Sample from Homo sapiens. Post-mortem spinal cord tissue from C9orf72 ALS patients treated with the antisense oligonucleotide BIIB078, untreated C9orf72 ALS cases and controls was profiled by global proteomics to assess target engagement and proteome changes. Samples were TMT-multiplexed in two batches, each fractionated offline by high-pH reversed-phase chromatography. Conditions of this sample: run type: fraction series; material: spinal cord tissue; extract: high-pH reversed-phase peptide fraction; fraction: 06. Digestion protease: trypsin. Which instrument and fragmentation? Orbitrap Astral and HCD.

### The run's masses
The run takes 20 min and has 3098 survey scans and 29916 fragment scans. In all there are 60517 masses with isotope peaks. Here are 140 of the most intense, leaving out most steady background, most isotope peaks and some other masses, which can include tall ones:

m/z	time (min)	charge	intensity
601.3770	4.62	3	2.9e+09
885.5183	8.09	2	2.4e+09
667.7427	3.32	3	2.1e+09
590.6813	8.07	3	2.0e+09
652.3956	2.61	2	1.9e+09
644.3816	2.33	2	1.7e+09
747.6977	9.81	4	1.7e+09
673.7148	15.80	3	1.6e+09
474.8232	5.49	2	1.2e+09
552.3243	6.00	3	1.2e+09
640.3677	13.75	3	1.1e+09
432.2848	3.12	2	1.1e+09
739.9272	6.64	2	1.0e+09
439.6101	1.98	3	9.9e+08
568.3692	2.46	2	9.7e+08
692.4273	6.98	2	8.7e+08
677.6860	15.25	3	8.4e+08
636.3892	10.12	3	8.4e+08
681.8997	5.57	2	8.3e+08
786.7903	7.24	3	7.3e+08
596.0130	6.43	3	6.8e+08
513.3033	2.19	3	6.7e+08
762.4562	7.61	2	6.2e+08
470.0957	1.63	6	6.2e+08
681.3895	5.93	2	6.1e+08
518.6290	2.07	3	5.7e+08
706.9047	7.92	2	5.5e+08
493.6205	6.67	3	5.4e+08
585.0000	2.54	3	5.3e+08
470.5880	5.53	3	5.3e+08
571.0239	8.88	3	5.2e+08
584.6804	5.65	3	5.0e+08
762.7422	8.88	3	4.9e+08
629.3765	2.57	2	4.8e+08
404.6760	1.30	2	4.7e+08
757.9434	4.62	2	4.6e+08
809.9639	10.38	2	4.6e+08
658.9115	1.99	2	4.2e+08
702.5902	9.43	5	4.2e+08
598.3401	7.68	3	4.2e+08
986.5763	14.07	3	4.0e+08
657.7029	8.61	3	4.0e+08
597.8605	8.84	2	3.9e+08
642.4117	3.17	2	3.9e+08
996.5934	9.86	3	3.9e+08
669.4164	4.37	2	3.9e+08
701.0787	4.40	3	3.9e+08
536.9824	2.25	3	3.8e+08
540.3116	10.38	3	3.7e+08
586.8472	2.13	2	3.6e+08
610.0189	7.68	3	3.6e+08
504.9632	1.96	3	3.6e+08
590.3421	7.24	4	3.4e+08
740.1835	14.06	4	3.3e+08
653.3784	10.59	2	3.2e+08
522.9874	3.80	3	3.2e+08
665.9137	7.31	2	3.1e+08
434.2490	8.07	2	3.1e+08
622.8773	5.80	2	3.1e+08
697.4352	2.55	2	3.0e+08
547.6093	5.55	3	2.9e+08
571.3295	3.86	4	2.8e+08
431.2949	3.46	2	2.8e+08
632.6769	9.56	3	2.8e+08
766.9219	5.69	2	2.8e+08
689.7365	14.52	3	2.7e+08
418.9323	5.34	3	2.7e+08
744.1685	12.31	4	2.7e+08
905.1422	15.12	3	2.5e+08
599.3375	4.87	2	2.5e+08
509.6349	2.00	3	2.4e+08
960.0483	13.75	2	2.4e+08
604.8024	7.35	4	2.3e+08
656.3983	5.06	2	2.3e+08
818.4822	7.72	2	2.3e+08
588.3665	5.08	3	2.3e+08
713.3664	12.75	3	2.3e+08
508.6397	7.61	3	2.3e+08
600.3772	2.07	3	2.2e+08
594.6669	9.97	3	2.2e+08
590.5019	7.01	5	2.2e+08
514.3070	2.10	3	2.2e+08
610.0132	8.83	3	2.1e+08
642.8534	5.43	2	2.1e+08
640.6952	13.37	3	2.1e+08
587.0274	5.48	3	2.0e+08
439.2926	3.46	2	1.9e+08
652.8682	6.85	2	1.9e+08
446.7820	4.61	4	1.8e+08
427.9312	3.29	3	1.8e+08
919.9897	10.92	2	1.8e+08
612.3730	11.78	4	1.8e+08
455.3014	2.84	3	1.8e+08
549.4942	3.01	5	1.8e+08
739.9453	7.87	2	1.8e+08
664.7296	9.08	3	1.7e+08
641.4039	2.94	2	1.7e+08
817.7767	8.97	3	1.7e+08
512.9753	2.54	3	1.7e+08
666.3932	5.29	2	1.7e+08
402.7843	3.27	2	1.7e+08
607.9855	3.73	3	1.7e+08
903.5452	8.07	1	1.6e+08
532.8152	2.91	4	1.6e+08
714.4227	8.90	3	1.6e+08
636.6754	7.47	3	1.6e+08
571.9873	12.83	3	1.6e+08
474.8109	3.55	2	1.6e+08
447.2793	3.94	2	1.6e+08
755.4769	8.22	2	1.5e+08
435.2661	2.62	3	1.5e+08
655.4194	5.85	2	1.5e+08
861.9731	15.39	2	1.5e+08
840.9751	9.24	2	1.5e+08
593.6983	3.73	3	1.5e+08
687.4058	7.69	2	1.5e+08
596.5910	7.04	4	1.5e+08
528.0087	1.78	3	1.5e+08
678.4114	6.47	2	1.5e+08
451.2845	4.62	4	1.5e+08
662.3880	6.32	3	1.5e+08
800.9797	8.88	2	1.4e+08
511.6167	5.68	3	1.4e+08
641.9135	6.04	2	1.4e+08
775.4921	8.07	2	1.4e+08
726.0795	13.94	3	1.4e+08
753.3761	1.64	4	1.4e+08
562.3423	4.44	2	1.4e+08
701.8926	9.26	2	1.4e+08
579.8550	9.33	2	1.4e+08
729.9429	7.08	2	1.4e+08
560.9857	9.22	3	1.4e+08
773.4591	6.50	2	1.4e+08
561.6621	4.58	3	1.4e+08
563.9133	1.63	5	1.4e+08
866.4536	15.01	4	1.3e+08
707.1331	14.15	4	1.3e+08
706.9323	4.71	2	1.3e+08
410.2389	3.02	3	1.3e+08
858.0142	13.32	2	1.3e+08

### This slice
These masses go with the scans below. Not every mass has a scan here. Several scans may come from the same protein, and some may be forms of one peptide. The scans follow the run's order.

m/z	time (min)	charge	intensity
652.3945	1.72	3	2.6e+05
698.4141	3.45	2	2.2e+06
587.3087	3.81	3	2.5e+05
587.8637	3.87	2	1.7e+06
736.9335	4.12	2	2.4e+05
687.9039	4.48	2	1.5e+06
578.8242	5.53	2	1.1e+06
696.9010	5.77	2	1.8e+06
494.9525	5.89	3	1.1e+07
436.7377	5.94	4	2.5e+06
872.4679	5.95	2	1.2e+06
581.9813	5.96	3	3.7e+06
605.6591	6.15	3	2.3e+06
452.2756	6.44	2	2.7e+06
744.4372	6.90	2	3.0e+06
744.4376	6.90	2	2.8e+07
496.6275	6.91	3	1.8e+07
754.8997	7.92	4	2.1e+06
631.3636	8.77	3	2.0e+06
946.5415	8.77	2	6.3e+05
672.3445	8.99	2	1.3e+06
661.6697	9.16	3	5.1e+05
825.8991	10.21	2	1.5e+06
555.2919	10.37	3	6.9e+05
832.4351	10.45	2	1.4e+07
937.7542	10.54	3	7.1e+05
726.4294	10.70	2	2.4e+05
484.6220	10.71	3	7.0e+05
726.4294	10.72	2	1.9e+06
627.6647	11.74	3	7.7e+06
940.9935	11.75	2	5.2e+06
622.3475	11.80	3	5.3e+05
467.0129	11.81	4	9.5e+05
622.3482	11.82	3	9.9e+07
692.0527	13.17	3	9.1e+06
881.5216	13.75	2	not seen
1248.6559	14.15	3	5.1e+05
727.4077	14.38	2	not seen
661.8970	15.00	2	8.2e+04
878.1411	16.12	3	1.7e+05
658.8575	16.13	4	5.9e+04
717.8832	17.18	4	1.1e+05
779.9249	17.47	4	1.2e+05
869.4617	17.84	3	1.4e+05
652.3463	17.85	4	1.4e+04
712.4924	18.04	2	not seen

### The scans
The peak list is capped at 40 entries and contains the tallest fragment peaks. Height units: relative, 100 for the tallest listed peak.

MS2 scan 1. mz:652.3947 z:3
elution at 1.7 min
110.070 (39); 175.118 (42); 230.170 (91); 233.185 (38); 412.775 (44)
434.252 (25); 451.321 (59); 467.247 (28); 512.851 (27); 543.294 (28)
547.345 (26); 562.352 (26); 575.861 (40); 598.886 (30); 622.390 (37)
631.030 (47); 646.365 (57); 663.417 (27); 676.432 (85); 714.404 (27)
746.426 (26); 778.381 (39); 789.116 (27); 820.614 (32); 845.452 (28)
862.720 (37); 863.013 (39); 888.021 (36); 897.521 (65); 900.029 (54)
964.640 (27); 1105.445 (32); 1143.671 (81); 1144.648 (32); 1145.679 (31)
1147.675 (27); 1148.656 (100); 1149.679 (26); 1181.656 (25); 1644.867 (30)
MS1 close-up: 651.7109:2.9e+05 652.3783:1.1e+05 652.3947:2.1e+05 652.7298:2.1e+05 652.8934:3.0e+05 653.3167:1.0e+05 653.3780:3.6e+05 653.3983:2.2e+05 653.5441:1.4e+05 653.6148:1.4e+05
First choice: (tmtpro)-SK(tmtpro)PATGEPQK(tmtpro) (99%)
Protein: RNA-binding protein 28 (RBM28, Q9NW13)
Peak labels: y1 451.321; y3 676.432; b2(2+) 412.775; b5(2+) 547.345; b6(2+) 575.861; y2-NH3 562.352; y5-NH3 845.452

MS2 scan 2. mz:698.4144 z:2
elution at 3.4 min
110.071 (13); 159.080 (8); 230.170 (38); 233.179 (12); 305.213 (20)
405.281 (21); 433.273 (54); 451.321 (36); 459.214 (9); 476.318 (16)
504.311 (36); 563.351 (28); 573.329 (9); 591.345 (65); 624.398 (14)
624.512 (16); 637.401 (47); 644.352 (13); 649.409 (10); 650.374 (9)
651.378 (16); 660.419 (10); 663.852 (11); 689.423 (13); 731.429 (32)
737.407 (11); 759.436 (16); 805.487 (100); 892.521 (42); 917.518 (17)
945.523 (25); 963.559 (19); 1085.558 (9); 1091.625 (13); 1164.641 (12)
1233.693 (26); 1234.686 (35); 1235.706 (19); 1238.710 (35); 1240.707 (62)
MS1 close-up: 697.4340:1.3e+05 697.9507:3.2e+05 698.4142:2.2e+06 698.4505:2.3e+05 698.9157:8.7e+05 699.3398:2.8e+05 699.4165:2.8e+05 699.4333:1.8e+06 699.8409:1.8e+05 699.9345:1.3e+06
First choice: (tmtpro)-QASPAWK(tmtpro) (98%)
Protein: Male-enhanced antigen 1 (MEA1, Q16626)
Peak labels: y1 451.321; y2 637.401; y4 805.487; y5 892.521; y6 963.559; b1 433.273; b2 504.311; b3 591.345; b5 759.436; b6 945.523; b3-H2O 573.329; a1 405.281; a2 476.318; a3 563.351; a6 917.518; whole tag 305.213

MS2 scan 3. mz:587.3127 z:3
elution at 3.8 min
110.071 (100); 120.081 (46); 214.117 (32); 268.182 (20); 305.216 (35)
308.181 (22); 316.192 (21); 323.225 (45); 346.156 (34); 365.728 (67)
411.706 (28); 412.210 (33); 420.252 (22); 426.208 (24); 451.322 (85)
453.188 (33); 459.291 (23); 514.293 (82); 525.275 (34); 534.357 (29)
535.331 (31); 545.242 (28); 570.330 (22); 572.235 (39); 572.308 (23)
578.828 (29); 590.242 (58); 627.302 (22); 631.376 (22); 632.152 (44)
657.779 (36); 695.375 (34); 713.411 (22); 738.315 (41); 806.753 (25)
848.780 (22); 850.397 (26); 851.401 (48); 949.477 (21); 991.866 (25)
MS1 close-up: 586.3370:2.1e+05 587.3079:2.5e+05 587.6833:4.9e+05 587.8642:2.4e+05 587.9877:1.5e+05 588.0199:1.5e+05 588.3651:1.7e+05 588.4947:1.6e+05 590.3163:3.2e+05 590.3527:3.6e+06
First choice: EWHHFLVVNM(ox)K(tmtpro) (99%)
Protein: Phosphatidylethanolamine-binding protein 1 (PEBP1, P30086)
Peak labels: y1 451.322; b3 453.188; b4 590.242; b6 850.397; b7 949.477; y2-CH4SO 534.357; y3-NH3 695.375; b4-H2O 572.235; imm. H 110.071; imm. F 120.081; whole tag 305.216

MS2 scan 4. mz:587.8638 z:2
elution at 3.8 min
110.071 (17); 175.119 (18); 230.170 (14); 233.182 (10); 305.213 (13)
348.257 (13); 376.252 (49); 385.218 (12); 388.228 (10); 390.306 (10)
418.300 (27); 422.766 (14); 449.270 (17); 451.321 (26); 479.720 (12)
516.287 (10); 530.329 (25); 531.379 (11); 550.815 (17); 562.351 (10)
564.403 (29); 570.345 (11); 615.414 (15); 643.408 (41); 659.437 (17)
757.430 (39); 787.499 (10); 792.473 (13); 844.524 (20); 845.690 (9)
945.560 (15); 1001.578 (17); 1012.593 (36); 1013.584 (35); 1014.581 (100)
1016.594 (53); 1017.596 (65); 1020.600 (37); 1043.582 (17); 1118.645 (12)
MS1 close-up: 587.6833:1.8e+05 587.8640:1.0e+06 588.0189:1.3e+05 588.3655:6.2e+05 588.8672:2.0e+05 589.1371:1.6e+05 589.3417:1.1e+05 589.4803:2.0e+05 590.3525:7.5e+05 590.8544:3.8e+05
First choice: (tmtpro)-LIGAQGVGR (99%)
Protein: Protein PALS2 (PALS2, Q9NZW5) (or a close relative)
Peak labels: y1 175.119; y4 388.228; y5 516.287; y8 757.430; b1 418.300; b2 531.379; b4 659.437; b5 787.499; b6 844.524; a1 390.306; whole tag 305.213

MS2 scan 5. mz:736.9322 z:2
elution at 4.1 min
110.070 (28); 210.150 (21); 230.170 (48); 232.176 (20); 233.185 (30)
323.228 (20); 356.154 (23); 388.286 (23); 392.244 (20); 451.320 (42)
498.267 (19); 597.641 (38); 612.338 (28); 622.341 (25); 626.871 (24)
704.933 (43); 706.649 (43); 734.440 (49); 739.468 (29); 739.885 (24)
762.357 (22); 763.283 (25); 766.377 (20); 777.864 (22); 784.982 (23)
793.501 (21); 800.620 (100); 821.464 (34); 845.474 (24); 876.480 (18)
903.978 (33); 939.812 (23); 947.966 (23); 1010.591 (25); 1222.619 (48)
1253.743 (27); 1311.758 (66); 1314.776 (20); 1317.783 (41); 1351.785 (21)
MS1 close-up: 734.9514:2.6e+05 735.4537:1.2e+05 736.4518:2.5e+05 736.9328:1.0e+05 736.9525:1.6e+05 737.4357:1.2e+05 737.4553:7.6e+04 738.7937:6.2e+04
First choice: (tmtpro)-SIFSPEGK(tmtpro) (65%)
Protein: Tripartite motif-containing protein 3 (TRIM3, O75382), if the peptide is right
Peak labels: y1 451.320; y4 734.440; y5 821.464; b1 392.244

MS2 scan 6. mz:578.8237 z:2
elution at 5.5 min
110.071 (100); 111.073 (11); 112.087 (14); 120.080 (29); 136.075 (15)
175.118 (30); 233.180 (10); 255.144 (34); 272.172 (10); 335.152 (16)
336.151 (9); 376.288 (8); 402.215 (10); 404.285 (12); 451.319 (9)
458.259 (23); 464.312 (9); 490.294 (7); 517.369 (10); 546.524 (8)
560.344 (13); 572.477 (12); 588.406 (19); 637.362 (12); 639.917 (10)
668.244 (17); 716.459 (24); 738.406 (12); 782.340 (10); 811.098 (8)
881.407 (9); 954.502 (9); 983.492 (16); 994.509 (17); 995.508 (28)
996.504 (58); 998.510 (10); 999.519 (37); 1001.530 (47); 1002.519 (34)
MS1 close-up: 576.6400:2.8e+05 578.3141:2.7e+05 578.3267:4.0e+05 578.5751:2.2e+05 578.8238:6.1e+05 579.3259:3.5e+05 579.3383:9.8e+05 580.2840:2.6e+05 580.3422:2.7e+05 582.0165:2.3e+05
First choice: (tmtpro)-ANFTFPR (98%)
Protein: Sorting nexin-27 (SNX27, Q96L92)
Peak labels: y1 175.118; y2 272.172; b2 490.294; b3 637.362; b4 738.406; y2-NH3 255.144; y3-NH3 402.215; imm. R-NH3 112.087; imm. F 120.080

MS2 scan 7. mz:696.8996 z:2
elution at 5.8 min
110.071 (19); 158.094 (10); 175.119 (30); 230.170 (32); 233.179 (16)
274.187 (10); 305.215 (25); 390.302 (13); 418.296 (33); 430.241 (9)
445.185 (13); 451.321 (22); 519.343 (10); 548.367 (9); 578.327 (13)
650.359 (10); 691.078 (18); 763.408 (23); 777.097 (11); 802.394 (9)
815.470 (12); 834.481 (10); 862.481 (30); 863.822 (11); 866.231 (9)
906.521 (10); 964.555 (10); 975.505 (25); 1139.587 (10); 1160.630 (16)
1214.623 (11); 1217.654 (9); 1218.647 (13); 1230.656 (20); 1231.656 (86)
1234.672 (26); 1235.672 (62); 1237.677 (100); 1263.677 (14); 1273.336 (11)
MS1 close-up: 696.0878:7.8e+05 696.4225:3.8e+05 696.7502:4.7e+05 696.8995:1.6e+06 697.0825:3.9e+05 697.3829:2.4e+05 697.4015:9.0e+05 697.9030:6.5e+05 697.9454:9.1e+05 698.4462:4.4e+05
First choice: (tmtpro)-LC(cam)QGVLGSVR (99%)
Protein: Rho guanine nucleotide exchange factor 40 (ARHGEF40, Q8TER5)
Peak labels: y1 175.119; y2 274.187; y8 815.470; y9 975.505; b1 418.296; b2 578.327; b4 763.408; b5 862.481; y1-NH3 158.094; a1 390.302; a5 834.481; int C(cam)QGV 445.185; whole tag 305.215

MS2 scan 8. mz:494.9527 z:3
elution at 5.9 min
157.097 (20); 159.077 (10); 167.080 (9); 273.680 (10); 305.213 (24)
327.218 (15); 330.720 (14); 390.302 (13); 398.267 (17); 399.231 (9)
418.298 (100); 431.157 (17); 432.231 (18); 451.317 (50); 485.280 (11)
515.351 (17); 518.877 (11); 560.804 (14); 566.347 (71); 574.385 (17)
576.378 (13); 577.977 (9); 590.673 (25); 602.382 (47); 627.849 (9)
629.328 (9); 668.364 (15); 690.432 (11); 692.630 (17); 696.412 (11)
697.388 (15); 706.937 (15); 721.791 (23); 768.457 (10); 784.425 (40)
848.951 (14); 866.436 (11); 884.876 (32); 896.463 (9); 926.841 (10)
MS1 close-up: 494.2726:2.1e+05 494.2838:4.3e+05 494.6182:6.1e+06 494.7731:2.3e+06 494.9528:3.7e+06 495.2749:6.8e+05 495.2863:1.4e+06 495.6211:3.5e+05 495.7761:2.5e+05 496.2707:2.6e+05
First choice: (tmtpro)-LPSPSMDK(tmtpro) (98%)
Protein: E3 ubiquitin-protein ligase TRIM36 (TRIM36, Q9NQ86)
Peak labels: y1 451.317; y2 566.347; y3 697.388; y4 784.425; b1 418.298; b2 515.351; b3 602.382; y5-H2O(2+) 432.231; b5-H2O 768.457; a1 390.302; a3 574.385; int PSMD 431.157; whole tag 305.213

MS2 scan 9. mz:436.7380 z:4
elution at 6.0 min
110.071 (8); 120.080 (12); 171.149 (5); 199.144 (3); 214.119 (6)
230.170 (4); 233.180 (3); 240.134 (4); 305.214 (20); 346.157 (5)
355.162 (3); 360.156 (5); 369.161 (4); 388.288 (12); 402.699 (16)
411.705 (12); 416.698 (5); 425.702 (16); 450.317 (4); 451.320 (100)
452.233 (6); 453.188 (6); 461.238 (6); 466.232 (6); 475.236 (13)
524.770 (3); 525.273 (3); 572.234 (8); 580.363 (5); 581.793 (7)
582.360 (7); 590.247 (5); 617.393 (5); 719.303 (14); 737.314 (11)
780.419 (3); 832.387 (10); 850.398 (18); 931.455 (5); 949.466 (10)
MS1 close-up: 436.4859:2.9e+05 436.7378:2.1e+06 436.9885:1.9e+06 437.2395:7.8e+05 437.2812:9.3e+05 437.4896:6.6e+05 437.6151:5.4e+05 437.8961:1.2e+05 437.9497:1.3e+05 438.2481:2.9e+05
Relative to scan 3, this peptide measures about 15.99 Da lighter. Shared peaks include that scan's b3, b4, b6, b7 and y1.
First choice: EWHHFLVVNMK(tmtpro) (99%)
Protein: Phosphatidylethanolamine-binding protein 1 (PEBP1, P30086)
Peak labels: y1 451.320; y2 582.360; b3 453.188; b4 590.247; b5 737.314; b5(2+) 369.161; b6 850.398; b6(2+) 425.702; b7 949.466; b7(2+) 475.236; b8(2+) 524.770; b9(2+) 581.793; b4-H2O 572.234; b5-H2O 719.303; b5-H2O(2+) 360.156; b6-H2O 832.387; b6-H2O(2+) 416.698; b7-H2O 931.455; b7-H2O(2+) 466.232; int VV-CO 171.149; int VV 199.144; int VN 214.119; imm. H 110.071; imm. F 120.080; whole tag 305.214; b8(2+) iso1 525.273

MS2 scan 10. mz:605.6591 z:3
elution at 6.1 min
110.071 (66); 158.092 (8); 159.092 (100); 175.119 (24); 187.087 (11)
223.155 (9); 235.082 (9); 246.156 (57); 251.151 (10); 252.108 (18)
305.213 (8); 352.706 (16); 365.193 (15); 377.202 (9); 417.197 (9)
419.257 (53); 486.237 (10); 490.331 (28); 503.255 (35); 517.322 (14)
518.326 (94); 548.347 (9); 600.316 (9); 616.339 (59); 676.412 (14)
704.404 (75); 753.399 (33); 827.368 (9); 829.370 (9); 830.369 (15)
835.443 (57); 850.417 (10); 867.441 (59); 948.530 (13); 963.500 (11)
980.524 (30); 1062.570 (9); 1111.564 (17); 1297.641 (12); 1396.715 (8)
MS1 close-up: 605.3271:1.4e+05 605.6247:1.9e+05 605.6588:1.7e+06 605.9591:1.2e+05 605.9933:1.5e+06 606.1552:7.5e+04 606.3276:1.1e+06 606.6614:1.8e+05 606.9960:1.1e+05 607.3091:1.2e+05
First choice: (tmtpro)-NVWMINHLQEAR (99%)
Protein: Palmitoyltransferase ZDHHC17 (ZDHHC17, Q8IUH5)
Peak labels: y1 175.119; y2 246.156; y4 503.255; y5 616.339; y6 753.399; y6(2+) 377.202; y7 867.441; y8 980.524; y9 1111.564; y10 1297.641; y11 1396.715; b1 419.257; b2 518.326; b3 704.404; b4 835.443; b5 948.530; b6 1062.570; b7(2+) 600.316; y1-NH3 158.092; y7-NH3 850.417; y8-NH3 963.500; a2 490.331; a3 676.412; int HL-CO 223.155; int HL 251.151; int NH 252.108; int INH 365.193; int VWM 417.197; imm. H 110.071; imm. W 159.092; whole tag 305.213

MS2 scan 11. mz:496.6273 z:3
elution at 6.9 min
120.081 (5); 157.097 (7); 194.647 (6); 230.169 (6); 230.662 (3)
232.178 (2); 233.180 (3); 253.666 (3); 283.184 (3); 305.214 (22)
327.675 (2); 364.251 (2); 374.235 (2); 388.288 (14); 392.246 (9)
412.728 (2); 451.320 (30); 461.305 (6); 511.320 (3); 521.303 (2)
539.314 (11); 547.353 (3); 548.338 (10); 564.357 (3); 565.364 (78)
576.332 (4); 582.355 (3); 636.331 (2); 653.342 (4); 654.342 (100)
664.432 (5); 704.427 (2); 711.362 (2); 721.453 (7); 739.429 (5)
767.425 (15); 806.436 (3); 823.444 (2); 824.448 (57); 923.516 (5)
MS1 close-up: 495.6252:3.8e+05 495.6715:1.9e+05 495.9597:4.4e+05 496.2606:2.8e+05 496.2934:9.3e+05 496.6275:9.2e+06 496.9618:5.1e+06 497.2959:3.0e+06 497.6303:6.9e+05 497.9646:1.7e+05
First choice: (tmtpro)-SFDIGVNK(tmtpro) (99%)
Protein: Glycerophosphocholine cholinephosphodiesterase ENPP6 (ENPP6, Q6UWR7)
Peak labels: y1 451.320; y2 565.364; y2(2+) 283.184; y3 664.432; y4 721.453; b1 392.246; b2 539.314; b3 654.342; b4 767.425; b5 824.448; b6 923.516; y2-H2O 547.353; y2-NH3 548.338; y4-NH3 704.427; b2-H2O 521.303; b3-H2O 636.331; b5-H2O 806.436; a1 364.251; a2 511.320; a4 739.429; int GV 157.097; imm. F 120.081; whole tag 305.214

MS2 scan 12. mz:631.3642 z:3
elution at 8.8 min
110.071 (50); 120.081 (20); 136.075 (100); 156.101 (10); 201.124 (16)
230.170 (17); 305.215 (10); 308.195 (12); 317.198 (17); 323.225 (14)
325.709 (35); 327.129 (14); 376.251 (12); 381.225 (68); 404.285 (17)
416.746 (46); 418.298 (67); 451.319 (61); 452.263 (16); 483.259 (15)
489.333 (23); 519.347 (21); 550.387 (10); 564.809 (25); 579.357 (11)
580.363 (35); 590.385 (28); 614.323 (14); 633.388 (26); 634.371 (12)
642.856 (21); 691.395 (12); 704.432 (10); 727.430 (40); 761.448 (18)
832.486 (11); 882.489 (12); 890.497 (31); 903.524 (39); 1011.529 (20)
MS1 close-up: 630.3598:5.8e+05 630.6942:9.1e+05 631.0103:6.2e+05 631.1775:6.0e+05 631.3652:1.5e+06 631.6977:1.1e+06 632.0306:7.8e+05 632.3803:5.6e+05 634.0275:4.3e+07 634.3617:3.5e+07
First choice: (tmtpro)-ITNQAAVYFEK(tmtpro) (99%)
Protein: Stress-induced-phosphoprotein 1 (STIP1, P31948)
Peak labels: y1 451.319; y2 580.363; y3 727.430; y4 890.497; b1 418.298; b2 519.347; b3 633.388; b4 761.448; b5 832.486; b6 903.524; imm. F 120.081; imm. Y 136.075; whole tag 305.215

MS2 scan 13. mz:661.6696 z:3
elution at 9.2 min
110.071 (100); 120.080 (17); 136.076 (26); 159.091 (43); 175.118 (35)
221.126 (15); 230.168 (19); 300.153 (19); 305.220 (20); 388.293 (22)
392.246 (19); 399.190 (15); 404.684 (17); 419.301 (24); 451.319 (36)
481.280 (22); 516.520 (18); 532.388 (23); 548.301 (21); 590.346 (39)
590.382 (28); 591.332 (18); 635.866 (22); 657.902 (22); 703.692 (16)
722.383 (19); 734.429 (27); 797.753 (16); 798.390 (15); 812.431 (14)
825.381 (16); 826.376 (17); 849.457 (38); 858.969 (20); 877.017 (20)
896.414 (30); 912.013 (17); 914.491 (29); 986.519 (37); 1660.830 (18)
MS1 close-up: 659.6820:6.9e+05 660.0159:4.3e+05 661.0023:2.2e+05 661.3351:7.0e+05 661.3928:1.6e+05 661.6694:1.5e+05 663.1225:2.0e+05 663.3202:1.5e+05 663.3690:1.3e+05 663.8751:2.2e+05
First choice: no confident match

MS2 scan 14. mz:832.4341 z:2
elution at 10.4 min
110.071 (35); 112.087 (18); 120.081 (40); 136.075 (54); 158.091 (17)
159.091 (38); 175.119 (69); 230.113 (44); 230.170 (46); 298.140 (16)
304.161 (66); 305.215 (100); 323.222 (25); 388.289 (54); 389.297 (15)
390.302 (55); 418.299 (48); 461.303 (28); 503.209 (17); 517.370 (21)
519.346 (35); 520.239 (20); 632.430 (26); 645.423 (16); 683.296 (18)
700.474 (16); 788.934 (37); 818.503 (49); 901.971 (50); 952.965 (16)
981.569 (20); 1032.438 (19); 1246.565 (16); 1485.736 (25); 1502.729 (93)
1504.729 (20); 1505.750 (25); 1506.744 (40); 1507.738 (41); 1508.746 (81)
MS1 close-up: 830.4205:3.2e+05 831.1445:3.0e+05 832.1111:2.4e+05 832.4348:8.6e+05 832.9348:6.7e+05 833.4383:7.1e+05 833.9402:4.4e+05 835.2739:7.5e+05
First choice: (tmtpro)-LTLWYYSEER (99%)
Protein: Extended synaptotagmin-1 (ESYT1, Q9BSJ8)
Peak labels: y1 175.119; y2 304.161; y4 520.239; y5 683.296; y7 1032.438; y9 1246.565; b1 418.299; b2 519.346; b3 632.430; b4 818.503; b5 981.569; y1-NH3 158.091; y4-NH3 503.209; a1 390.302; imm. R-NH3 112.087; imm. Y 136.075; imm. W 159.091; whole tag 305.215

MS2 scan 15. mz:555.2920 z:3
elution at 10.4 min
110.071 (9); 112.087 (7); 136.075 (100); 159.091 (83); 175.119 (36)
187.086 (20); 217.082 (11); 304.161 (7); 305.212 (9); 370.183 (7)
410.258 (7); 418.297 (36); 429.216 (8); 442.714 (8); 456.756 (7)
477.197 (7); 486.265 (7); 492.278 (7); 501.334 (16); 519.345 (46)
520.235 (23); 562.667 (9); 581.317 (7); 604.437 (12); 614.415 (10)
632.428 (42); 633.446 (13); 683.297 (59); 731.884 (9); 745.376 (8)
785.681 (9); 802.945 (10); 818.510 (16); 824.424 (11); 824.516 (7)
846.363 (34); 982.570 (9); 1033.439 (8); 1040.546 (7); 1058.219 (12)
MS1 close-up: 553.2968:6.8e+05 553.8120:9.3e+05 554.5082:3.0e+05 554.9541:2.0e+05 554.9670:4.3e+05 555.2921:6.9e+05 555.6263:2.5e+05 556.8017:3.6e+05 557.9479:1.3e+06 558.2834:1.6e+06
Same neutral mass as scan 14, at another charge and at about the same time. Recurring here: that scan's b1, b2, b3, b4, y1, y2, y4 and y5.
First choice: (tmtpro)-LTLWYYSEER (99%)
Protein: Extended synaptotagmin-1 (ESYT1, Q9BSJ8)
Peak labels: y1 175.119; y2 304.161; y4 520.235; y5 683.297; y6 846.363; b1 418.297; b2 519.345; b3 632.428; b4 818.510; b2-H2O 501.334; b3-H2O 614.415; a3 604.437; int SE 217.082; imm. R-NH3 112.087; imm. Y 136.075; imm. W 159.091; whole tag 305.212

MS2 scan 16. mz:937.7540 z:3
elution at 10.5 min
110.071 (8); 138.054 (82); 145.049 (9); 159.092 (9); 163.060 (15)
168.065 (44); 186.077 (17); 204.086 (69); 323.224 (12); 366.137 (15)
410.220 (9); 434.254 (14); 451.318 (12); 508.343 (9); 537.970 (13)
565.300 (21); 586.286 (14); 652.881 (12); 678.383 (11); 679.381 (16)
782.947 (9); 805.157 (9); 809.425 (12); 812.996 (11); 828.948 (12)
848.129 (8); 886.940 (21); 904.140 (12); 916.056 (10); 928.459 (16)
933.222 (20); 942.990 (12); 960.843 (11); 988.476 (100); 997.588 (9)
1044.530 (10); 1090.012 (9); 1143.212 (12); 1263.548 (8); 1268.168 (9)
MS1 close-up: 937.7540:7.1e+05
First choice: (tmtpro)-EMLPFWMN(HexNAc2Hex3Fuc1)STGR (90%)
Protein: Glycerophosphocholine cholinephosphodiesterase ENPP6 (ENPP6, Q6UWR7)
Peak labels: b1 434.254; b2 565.300; b3 678.383; HexNAc fragment oxonium 138.054; HexNAc-2H2O oxonium 168.065; HexNAc-H2O oxonium 186.077; HexNAc oxonium 204.086; HexHexNAc oxonium 366.137; Y0(2+) 886.940; Y1(2+) 988.476; Y2(2+) 1090.012; imm. W 159.092

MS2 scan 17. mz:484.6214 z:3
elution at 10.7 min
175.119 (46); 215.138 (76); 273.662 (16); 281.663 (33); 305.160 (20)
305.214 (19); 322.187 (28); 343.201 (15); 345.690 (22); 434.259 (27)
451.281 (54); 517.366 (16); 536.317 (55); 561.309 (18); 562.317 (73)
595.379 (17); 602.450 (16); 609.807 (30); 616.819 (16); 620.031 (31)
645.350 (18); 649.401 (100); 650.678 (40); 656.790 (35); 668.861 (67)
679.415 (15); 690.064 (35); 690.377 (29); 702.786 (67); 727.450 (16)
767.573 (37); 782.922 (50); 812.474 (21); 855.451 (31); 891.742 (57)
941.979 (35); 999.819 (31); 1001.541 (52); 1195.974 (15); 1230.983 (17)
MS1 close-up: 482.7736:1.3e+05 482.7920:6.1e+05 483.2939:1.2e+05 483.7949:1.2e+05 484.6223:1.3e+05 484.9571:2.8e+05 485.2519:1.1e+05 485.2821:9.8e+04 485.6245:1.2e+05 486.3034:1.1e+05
First choice: (tmtpro)-EQQILTLFR (99%)
Protein: Endoribonuclease LACTB2 (LACTB2, Q53H82)
Peak labels: y1 175.119; y2 322.187; y4 536.317; y5 649.401; b1 434.259; b2 562.317; b3 690.377; y2-NH3 305.160; whole tag 305.214

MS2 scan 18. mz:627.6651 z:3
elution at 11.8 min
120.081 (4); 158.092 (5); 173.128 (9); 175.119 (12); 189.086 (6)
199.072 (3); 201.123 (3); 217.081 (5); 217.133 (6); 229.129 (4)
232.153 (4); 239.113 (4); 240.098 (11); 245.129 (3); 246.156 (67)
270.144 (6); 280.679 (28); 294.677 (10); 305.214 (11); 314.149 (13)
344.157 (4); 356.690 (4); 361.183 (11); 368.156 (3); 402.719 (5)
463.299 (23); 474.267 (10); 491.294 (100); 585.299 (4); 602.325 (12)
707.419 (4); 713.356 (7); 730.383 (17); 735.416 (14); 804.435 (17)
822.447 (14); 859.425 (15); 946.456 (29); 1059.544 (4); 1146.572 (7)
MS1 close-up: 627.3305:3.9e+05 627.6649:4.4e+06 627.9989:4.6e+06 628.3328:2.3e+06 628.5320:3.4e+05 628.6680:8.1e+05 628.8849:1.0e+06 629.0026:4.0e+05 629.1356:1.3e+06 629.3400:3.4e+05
First choice: (tmtpro)-WPFSLSEQQLDAR (99%)
Protein: Sorting nexin-27 (SNX27, Q96L92)
Peak labels: y1 175.119; y2 246.156; y3 361.183; y4 474.267; y5 602.325; y6 730.383; y7 859.425; y8 946.456; y9 1059.544; y10 1146.572; b1 491.294; b3 735.416; b4 822.447; y1-NH3 158.092; y2-NH3 229.129; y3-NH3 344.157; y5-NH3 585.299; y6-NH3 713.356; y6-H2O(2+) 356.690; b4-H2O 804.435; a1 463.299; a3 707.419; int SL-CO 173.128; int SE-CO 189.086; int SE-H2O 199.072; int SL 201.123; int SE 217.081; int PF-CO 217.133; int PF 245.129; imm. F 120.081; whole tag 305.214

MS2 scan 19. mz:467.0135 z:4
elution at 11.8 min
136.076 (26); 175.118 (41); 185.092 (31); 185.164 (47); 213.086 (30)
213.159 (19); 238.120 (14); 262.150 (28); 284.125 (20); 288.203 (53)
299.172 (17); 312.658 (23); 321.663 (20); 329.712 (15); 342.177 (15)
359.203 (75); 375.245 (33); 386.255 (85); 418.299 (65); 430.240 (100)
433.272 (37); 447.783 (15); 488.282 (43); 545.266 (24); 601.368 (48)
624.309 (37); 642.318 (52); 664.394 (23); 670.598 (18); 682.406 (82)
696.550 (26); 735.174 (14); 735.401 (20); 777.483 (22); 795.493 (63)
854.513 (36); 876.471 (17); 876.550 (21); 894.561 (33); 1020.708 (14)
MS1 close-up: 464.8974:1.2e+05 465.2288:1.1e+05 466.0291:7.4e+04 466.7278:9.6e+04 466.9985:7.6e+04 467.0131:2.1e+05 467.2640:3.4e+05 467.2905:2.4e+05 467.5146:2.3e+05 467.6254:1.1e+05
First choice: (tmtpro)-LYTLVLTDPDAPSR (99%)
Protein: Phosphatidylethanolamine-binding protein 1 (PEBP1, P30086)
Peak labels: y1 175.118; y2 262.150; y3 359.203; y4 430.240; y5 545.266; y6 642.318; y6(2+) 321.663; b1 418.299; b3 682.406; b4 795.493; b5 894.561; y3-NH3 342.177; y6-H2O 624.309; y6-H2O(2+) 312.658; b3-H2O 664.394; b4-H2O 777.483; b5-H2O 876.550; int PS 185.092; int LV-CO 185.164; int DP 213.086; int LV 213.159; int PDA 284.125; imm. Y 136.076

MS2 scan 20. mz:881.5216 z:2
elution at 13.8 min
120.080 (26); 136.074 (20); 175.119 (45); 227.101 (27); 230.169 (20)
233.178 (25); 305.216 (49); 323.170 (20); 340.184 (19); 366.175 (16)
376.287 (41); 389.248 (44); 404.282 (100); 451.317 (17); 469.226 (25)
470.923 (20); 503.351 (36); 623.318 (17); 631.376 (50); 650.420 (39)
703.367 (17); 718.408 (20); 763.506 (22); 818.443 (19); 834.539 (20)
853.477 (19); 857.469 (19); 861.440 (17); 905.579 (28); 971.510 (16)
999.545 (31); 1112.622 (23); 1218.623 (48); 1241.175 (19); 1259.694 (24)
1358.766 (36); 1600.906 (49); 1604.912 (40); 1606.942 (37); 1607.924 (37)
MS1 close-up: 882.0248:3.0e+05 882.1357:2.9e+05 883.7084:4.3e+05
First choice: (tmtpro)-VVFIAAPELETLR (99%)
Protein: Protein PALS2 (PALS2, Q9NZW5)
Peak labels: y1 175.119; y3 389.248; y5 631.376; y7 857.469; y9 999.545; y10 1112.622; y11 1259.694; y12 1358.766; b1 404.282; b2 503.351; b3 650.420; b4 763.506; b5 834.539; b6 905.579; a1 376.287; int PE 227.101; int PEL 340.184; int PELE 469.226; imm. F 120.080; whole tag 305.216

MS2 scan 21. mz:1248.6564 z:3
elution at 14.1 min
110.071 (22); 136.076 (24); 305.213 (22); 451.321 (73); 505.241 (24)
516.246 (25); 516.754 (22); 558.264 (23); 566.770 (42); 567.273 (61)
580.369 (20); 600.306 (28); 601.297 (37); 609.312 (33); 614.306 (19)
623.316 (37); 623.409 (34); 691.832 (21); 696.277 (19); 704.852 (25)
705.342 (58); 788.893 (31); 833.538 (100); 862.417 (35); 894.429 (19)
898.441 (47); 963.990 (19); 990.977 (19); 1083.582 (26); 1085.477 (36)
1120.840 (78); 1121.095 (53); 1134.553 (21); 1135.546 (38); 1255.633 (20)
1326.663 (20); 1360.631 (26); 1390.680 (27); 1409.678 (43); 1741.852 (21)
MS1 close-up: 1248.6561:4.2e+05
First choice: (tmtpro)-QVDC(cam)SHTLYPAFALMGSGGIQLEEPITAK(tmtpro) via the M+2 peak (90%)
Protein: E3 ubiquitin-protein ligase TRIM36 (TRIM36, Q9NQ86)
Peak labels: y1 451.321; y3 623.409; y5 833.538; y18(2+) 1083.582; b5 894.429; b6(2+) 516.246; b7(2+) 566.770; b8(2+) 623.316; b9(2+) 704.852; b11(2+) 788.893; b12(2+) 862.417; b23(2+) 1390.680; b7-NH3(2+) 558.264; b8-H2O(2+) 614.306; imm. H 110.071; imm. Y 136.076; whole tag 305.213; b7(2+) iso1 567.273

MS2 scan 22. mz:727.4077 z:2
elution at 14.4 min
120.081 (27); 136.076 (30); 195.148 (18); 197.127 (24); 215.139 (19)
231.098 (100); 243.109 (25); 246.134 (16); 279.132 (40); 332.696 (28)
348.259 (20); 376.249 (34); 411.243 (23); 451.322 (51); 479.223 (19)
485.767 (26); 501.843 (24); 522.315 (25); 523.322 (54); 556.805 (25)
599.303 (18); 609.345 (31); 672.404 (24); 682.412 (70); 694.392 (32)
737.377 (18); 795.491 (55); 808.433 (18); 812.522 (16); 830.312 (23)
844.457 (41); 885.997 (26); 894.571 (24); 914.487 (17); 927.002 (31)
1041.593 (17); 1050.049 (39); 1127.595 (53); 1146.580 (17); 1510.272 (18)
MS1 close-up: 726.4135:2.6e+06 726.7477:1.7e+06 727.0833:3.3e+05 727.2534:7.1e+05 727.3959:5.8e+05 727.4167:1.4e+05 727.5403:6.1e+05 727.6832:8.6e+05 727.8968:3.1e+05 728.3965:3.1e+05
First choice: (tmtpro)-LYTLVLTDPD (45%)
Protein: Phosphatidylethanolamine-binding protein 1 (PEBP1, P30086), if the peptide is right
Peak labels: y2 231.098; b3 682.412; b4 795.491; b5 894.571; imm. Y 136.076

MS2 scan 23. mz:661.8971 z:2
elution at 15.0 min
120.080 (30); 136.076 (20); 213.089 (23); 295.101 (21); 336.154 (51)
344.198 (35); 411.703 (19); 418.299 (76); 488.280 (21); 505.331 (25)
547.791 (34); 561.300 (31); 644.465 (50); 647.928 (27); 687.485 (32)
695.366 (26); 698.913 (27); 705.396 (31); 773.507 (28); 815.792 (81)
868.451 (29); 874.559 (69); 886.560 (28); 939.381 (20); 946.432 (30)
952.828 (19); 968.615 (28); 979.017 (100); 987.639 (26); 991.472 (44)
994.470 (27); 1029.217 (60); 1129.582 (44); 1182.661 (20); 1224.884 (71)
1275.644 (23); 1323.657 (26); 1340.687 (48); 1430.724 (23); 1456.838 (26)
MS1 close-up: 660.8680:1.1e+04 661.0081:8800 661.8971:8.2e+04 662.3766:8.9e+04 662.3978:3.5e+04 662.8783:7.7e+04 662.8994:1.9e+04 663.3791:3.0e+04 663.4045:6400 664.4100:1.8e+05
First choice: (tmtpro)-LLLETLPGY (98%)
Protein: Trafficking protein particle complex subunit 9 (TRAPPC9, Q96Q05)
Peak labels: y3 336.154; b1 418.299; b3 644.465; b4 773.507; b5 874.559; b6 987.639; imm. Y 136.076

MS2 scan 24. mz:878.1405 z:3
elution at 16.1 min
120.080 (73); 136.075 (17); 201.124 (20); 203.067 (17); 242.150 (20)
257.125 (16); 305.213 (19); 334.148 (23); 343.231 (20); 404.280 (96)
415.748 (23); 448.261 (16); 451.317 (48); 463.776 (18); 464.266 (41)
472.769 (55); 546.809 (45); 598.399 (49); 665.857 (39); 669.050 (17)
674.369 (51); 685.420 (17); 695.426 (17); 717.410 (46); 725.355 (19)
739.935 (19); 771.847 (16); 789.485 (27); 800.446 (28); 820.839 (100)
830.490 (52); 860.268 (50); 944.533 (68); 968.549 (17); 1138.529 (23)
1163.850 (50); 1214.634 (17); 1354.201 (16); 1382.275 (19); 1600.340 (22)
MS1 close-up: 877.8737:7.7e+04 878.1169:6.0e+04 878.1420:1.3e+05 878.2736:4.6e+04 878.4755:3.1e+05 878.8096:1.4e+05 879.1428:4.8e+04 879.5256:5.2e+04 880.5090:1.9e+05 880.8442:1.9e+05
First choice: (tmtpro)-VPTDINFANAVSDALDSFK(tmtpro) (90%)
Protein: Glycerophosphocholine cholinephosphodiesterase ENPP6 (ENPP6, Q6UWR7)
Peak labels: y1 451.317; y3 685.420; y4 800.446; b1 404.280; b4 717.410; b5 830.490; b6 944.533; y5-H2O(2+) 448.261; int ANA 257.125; imm. F 120.080; whole tag 305.213

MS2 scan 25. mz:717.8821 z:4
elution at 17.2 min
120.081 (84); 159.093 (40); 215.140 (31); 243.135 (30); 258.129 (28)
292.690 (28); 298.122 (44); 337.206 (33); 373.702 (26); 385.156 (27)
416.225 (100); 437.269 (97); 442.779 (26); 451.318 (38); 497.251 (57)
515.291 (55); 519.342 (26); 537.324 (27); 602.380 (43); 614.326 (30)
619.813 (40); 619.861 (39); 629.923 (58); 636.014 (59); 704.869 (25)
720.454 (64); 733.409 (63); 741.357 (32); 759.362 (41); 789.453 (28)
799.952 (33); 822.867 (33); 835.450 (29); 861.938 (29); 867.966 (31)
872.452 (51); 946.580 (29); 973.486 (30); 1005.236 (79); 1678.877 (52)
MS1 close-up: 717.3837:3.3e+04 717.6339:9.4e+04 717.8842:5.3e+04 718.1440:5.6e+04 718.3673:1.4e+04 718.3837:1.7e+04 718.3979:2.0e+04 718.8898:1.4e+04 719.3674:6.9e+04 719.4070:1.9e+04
First choice: (tmtpro)-LTTVLNSGFLDEWLTLEDVPSGR via the M+2 peak (90%)
Protein: Extended synaptotagmin-1 (ESYT1, Q9BSJ8)
Peak labels: y4 416.225; y5 515.291; y7 759.362; y8 872.452; y9 973.486; b2 519.342; b6 946.580; y7-H2O 741.357; b3-H2O 602.380; imm. F 120.081; imm. W 159.093

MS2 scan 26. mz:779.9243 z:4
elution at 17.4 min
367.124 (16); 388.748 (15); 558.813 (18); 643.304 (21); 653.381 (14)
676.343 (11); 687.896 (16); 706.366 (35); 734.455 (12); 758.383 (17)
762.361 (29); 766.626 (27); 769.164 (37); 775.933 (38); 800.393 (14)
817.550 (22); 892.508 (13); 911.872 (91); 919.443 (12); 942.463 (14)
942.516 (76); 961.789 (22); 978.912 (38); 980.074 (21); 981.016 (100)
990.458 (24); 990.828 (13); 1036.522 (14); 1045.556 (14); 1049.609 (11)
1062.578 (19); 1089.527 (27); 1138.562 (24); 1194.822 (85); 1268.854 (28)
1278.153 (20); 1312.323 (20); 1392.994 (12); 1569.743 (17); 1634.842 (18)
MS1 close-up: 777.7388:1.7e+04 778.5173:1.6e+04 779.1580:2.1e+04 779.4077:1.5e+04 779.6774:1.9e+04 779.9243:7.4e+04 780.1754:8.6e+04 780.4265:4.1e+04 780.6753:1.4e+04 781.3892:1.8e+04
First choice: (tmtpro)-GEGTGVLGSLSLPLSELLVADQLC(cam)LDR (60%)
Protein: Extended synaptotagmin-1 (ESYT1, Q9BSJ8), if the peptide is right
Peak labels: y5 676.343; y7 919.443; y8 990.458; y9 1089.527; b5 706.366; b9 1062.578

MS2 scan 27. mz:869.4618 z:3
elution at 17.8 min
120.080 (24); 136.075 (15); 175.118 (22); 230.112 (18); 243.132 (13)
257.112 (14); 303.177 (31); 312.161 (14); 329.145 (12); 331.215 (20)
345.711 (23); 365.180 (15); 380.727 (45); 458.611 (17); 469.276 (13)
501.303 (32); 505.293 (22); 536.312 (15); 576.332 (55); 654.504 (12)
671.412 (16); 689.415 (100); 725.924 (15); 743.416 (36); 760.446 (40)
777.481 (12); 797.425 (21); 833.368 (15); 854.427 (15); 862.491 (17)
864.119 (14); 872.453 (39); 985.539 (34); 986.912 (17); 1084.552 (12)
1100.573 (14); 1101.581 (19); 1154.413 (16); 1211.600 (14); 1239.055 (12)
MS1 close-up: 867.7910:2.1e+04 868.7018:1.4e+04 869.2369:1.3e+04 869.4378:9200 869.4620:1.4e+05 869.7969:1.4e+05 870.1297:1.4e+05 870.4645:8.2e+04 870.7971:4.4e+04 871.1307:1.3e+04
First choice: (tmtpro)-AEALAQISAAFEDLEQALQQR (99%)
Protein: Tripartite motif-containing protein 3 (TRIM3, O75382)
Peak labels: y1 175.118; y2 303.177; y6 743.416; y7 872.453; y8 985.539; y9 1100.573; b2 505.293; b3 576.332; b4 689.415; b5 760.446; y10-H2O 1211.600; b4-H2O 671.412; int SAA 230.112; int LE 243.132; int EQA 329.145; imm. F 120.080; y9 iso1 1101.581

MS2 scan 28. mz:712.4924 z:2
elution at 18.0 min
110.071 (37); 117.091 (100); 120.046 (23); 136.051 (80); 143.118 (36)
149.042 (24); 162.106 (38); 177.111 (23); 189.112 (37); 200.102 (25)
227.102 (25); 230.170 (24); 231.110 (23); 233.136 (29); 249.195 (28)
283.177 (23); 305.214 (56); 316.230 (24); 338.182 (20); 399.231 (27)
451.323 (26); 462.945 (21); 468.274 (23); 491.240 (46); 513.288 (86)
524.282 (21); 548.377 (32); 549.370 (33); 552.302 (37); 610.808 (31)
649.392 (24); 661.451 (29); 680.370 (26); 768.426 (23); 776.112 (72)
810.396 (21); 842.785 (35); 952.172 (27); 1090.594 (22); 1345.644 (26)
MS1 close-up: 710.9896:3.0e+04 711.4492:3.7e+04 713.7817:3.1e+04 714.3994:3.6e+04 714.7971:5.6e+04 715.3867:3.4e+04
First choice: none found

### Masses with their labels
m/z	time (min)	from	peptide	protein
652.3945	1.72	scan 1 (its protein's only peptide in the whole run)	(tmtpro)-SK(tmtpro)PATGEPQK(tmtpro)	RBM28 (rests on one peptide)
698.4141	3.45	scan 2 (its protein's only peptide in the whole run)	(tmtpro)-QASPAWK(tmtpro)	MEA1 (rests on one peptide)
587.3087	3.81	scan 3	EWHHFLVVNM(ox)K(tmtpro)	PEBP1
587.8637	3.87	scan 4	(tmtpro)-LIGAQGVGR	PALS2 (or a close relative)
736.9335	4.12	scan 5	(tmtpro)-SIFSPEGK(tmtpro) (uncertain)	TRIM3, if the peptide is right
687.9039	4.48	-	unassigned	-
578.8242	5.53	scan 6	(tmtpro)-ANFTFPR	SNX27
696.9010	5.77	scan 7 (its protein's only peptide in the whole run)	(tmtpro)-LC(cam)QGVLGSVR	ARHGEF40 (rests on one peptide)
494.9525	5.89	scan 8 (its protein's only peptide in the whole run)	(tmtpro)-LPSPSMDK(tmtpro)	TRIM36 (rests on one peptide)
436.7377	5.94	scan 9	EWHHFLVVNMK(tmtpro)	PEBP1
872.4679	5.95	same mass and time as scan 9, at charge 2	EWHHFLVVNMK(tmtpro)	PEBP1
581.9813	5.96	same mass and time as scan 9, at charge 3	EWHHFLVVNMK(tmtpro)	PEBP1
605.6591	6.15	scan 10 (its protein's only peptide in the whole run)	(tmtpro)-NVWMINHLQEAR	ZDHHC17 (rests on one peptide)
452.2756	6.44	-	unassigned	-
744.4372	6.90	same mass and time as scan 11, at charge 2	(tmtpro)-SFDIGVNK(tmtpro)	ENPP6
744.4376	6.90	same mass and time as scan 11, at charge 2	(tmtpro)-SFDIGVNK(tmtpro)	ENPP6
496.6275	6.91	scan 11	(tmtpro)-SFDIGVNK(tmtpro)	ENPP6
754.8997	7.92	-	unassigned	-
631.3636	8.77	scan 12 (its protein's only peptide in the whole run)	(tmtpro)-ITNQAAVYFEK(tmtpro)	STIP1 (rests on one peptide)
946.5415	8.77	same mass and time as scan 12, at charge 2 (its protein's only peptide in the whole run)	(tmtpro)-ITNQAAVYFEK(tmtpro)	STIP1 (rests on one peptide)
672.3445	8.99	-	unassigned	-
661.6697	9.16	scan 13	unassigned	-
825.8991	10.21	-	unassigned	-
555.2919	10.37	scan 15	(tmtpro)-LTLWYYSEER	ESYT1
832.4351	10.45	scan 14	(tmtpro)-LTLWYYSEER	ESYT1
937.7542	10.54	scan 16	(tmtpro)-EMLPFWMN(HexNAc2Hex3Fuc1)STGR	ENPP6
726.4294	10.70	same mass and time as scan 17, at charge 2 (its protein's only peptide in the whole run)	(tmtpro)-EQQILTLFR	LACTB2 (rests on one peptide)
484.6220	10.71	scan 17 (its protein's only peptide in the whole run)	(tmtpro)-EQQILTLFR	LACTB2 (rests on one peptide)
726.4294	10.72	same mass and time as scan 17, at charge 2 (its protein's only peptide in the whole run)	(tmtpro)-EQQILTLFR	LACTB2 (rests on one peptide)
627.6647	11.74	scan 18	(tmtpro)-WPFSLSEQQLDAR	SNX27
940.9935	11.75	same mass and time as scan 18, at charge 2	(tmtpro)-WPFSLSEQQLDAR	SNX27
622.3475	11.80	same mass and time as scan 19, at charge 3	(tmtpro)-LYTLVLTDPDAPSR	PEBP1
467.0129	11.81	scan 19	(tmtpro)-LYTLVLTDPDAPSR	PEBP1
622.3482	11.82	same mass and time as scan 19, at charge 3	(tmtpro)-LYTLVLTDPDAPSR	PEBP1
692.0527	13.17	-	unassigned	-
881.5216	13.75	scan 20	(tmtpro)-VVFIAAPELETLR	PALS2
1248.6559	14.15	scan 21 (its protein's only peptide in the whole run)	(tmtpro)-QVDC(cam)SHTLYPAFALMGSGGIQLEEPITAK(tmtpro) via the M+2 peak	TRIM36 (rests on one peptide)
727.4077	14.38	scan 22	(tmtpro)-LYTLVLTDPD (only a guess)	PEBP1, if the peptide is right
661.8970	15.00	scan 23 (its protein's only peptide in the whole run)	(tmtpro)-LLLETLPGY	TRAPPC9 (rests on one peptide)
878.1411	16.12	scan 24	(tmtpro)-VPTDINFANAVSDALDSFK(tmtpro)	ENPP6
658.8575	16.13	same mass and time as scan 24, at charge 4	(tmtpro)-VPTDINFANAVSDALDSFK(tmtpro)	ENPP6
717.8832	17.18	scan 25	(tmtpro)-LTTVLNSGFLDEWLTLEDVPSGR via the M+2 peak	ESYT1
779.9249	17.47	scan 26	(tmtpro)-GEGTGVLGSLSLPLSELLVADQLC(cam)LDR (uncertain)	ESYT1, if the peptide is right
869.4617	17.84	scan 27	(tmtpro)-AEALAQISAAFEDLEQALQQR	TRIM3
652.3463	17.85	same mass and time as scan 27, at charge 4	(tmtpro)-AEALAQISAAFEDLEQALQQR	TRIM3
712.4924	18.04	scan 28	unassigned	-

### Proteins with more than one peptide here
- Scans 3, 9 and 19: 2 peptides of Phosphatidylethanolamine-binding protein 1 (PEBP1, P30086). These scans cover residues 63-76 and 83-93 of its 187 residues. Scan 22 may belong here too.
- Scans 4 and 20: 2 peptides of Protein PALS2 (PALS2, Q9NZW5). These scans cover residues 343-351 and 453-465 of its 540 residues. 1 of the peptides could also come from a close relative.
- Scans 6 and 18: 2 peptides of Sorting nexin-27 (SNX27, Q96L92). These scans cover residues 212-218 and 223-235 of its 541 residues.
- Scans 8 and 21: 2 peptides of E3 ubiquitin-protein ligase TRIM36 (TRIM36, Q9NQ86). These scans cover residues 85-92 and 692-720 of its 728 residues.
- Scans 11, 16 and 24: 3 peptides of Glycerophosphocholine cholinephosphodiesterase ENPP6 (ENPP6, Q6UWR7). These scans cover residues 102-109, 160-178 and 334-345 of its 440 residues.
- Scans 14, 15 and 25: 2 peptides of Extended synaptotagmin-1 (ESYT1, Q9BSJ8). These scans cover residues 738-760 and 977-986 of its 1104 residues. Scan 26 may belong here too.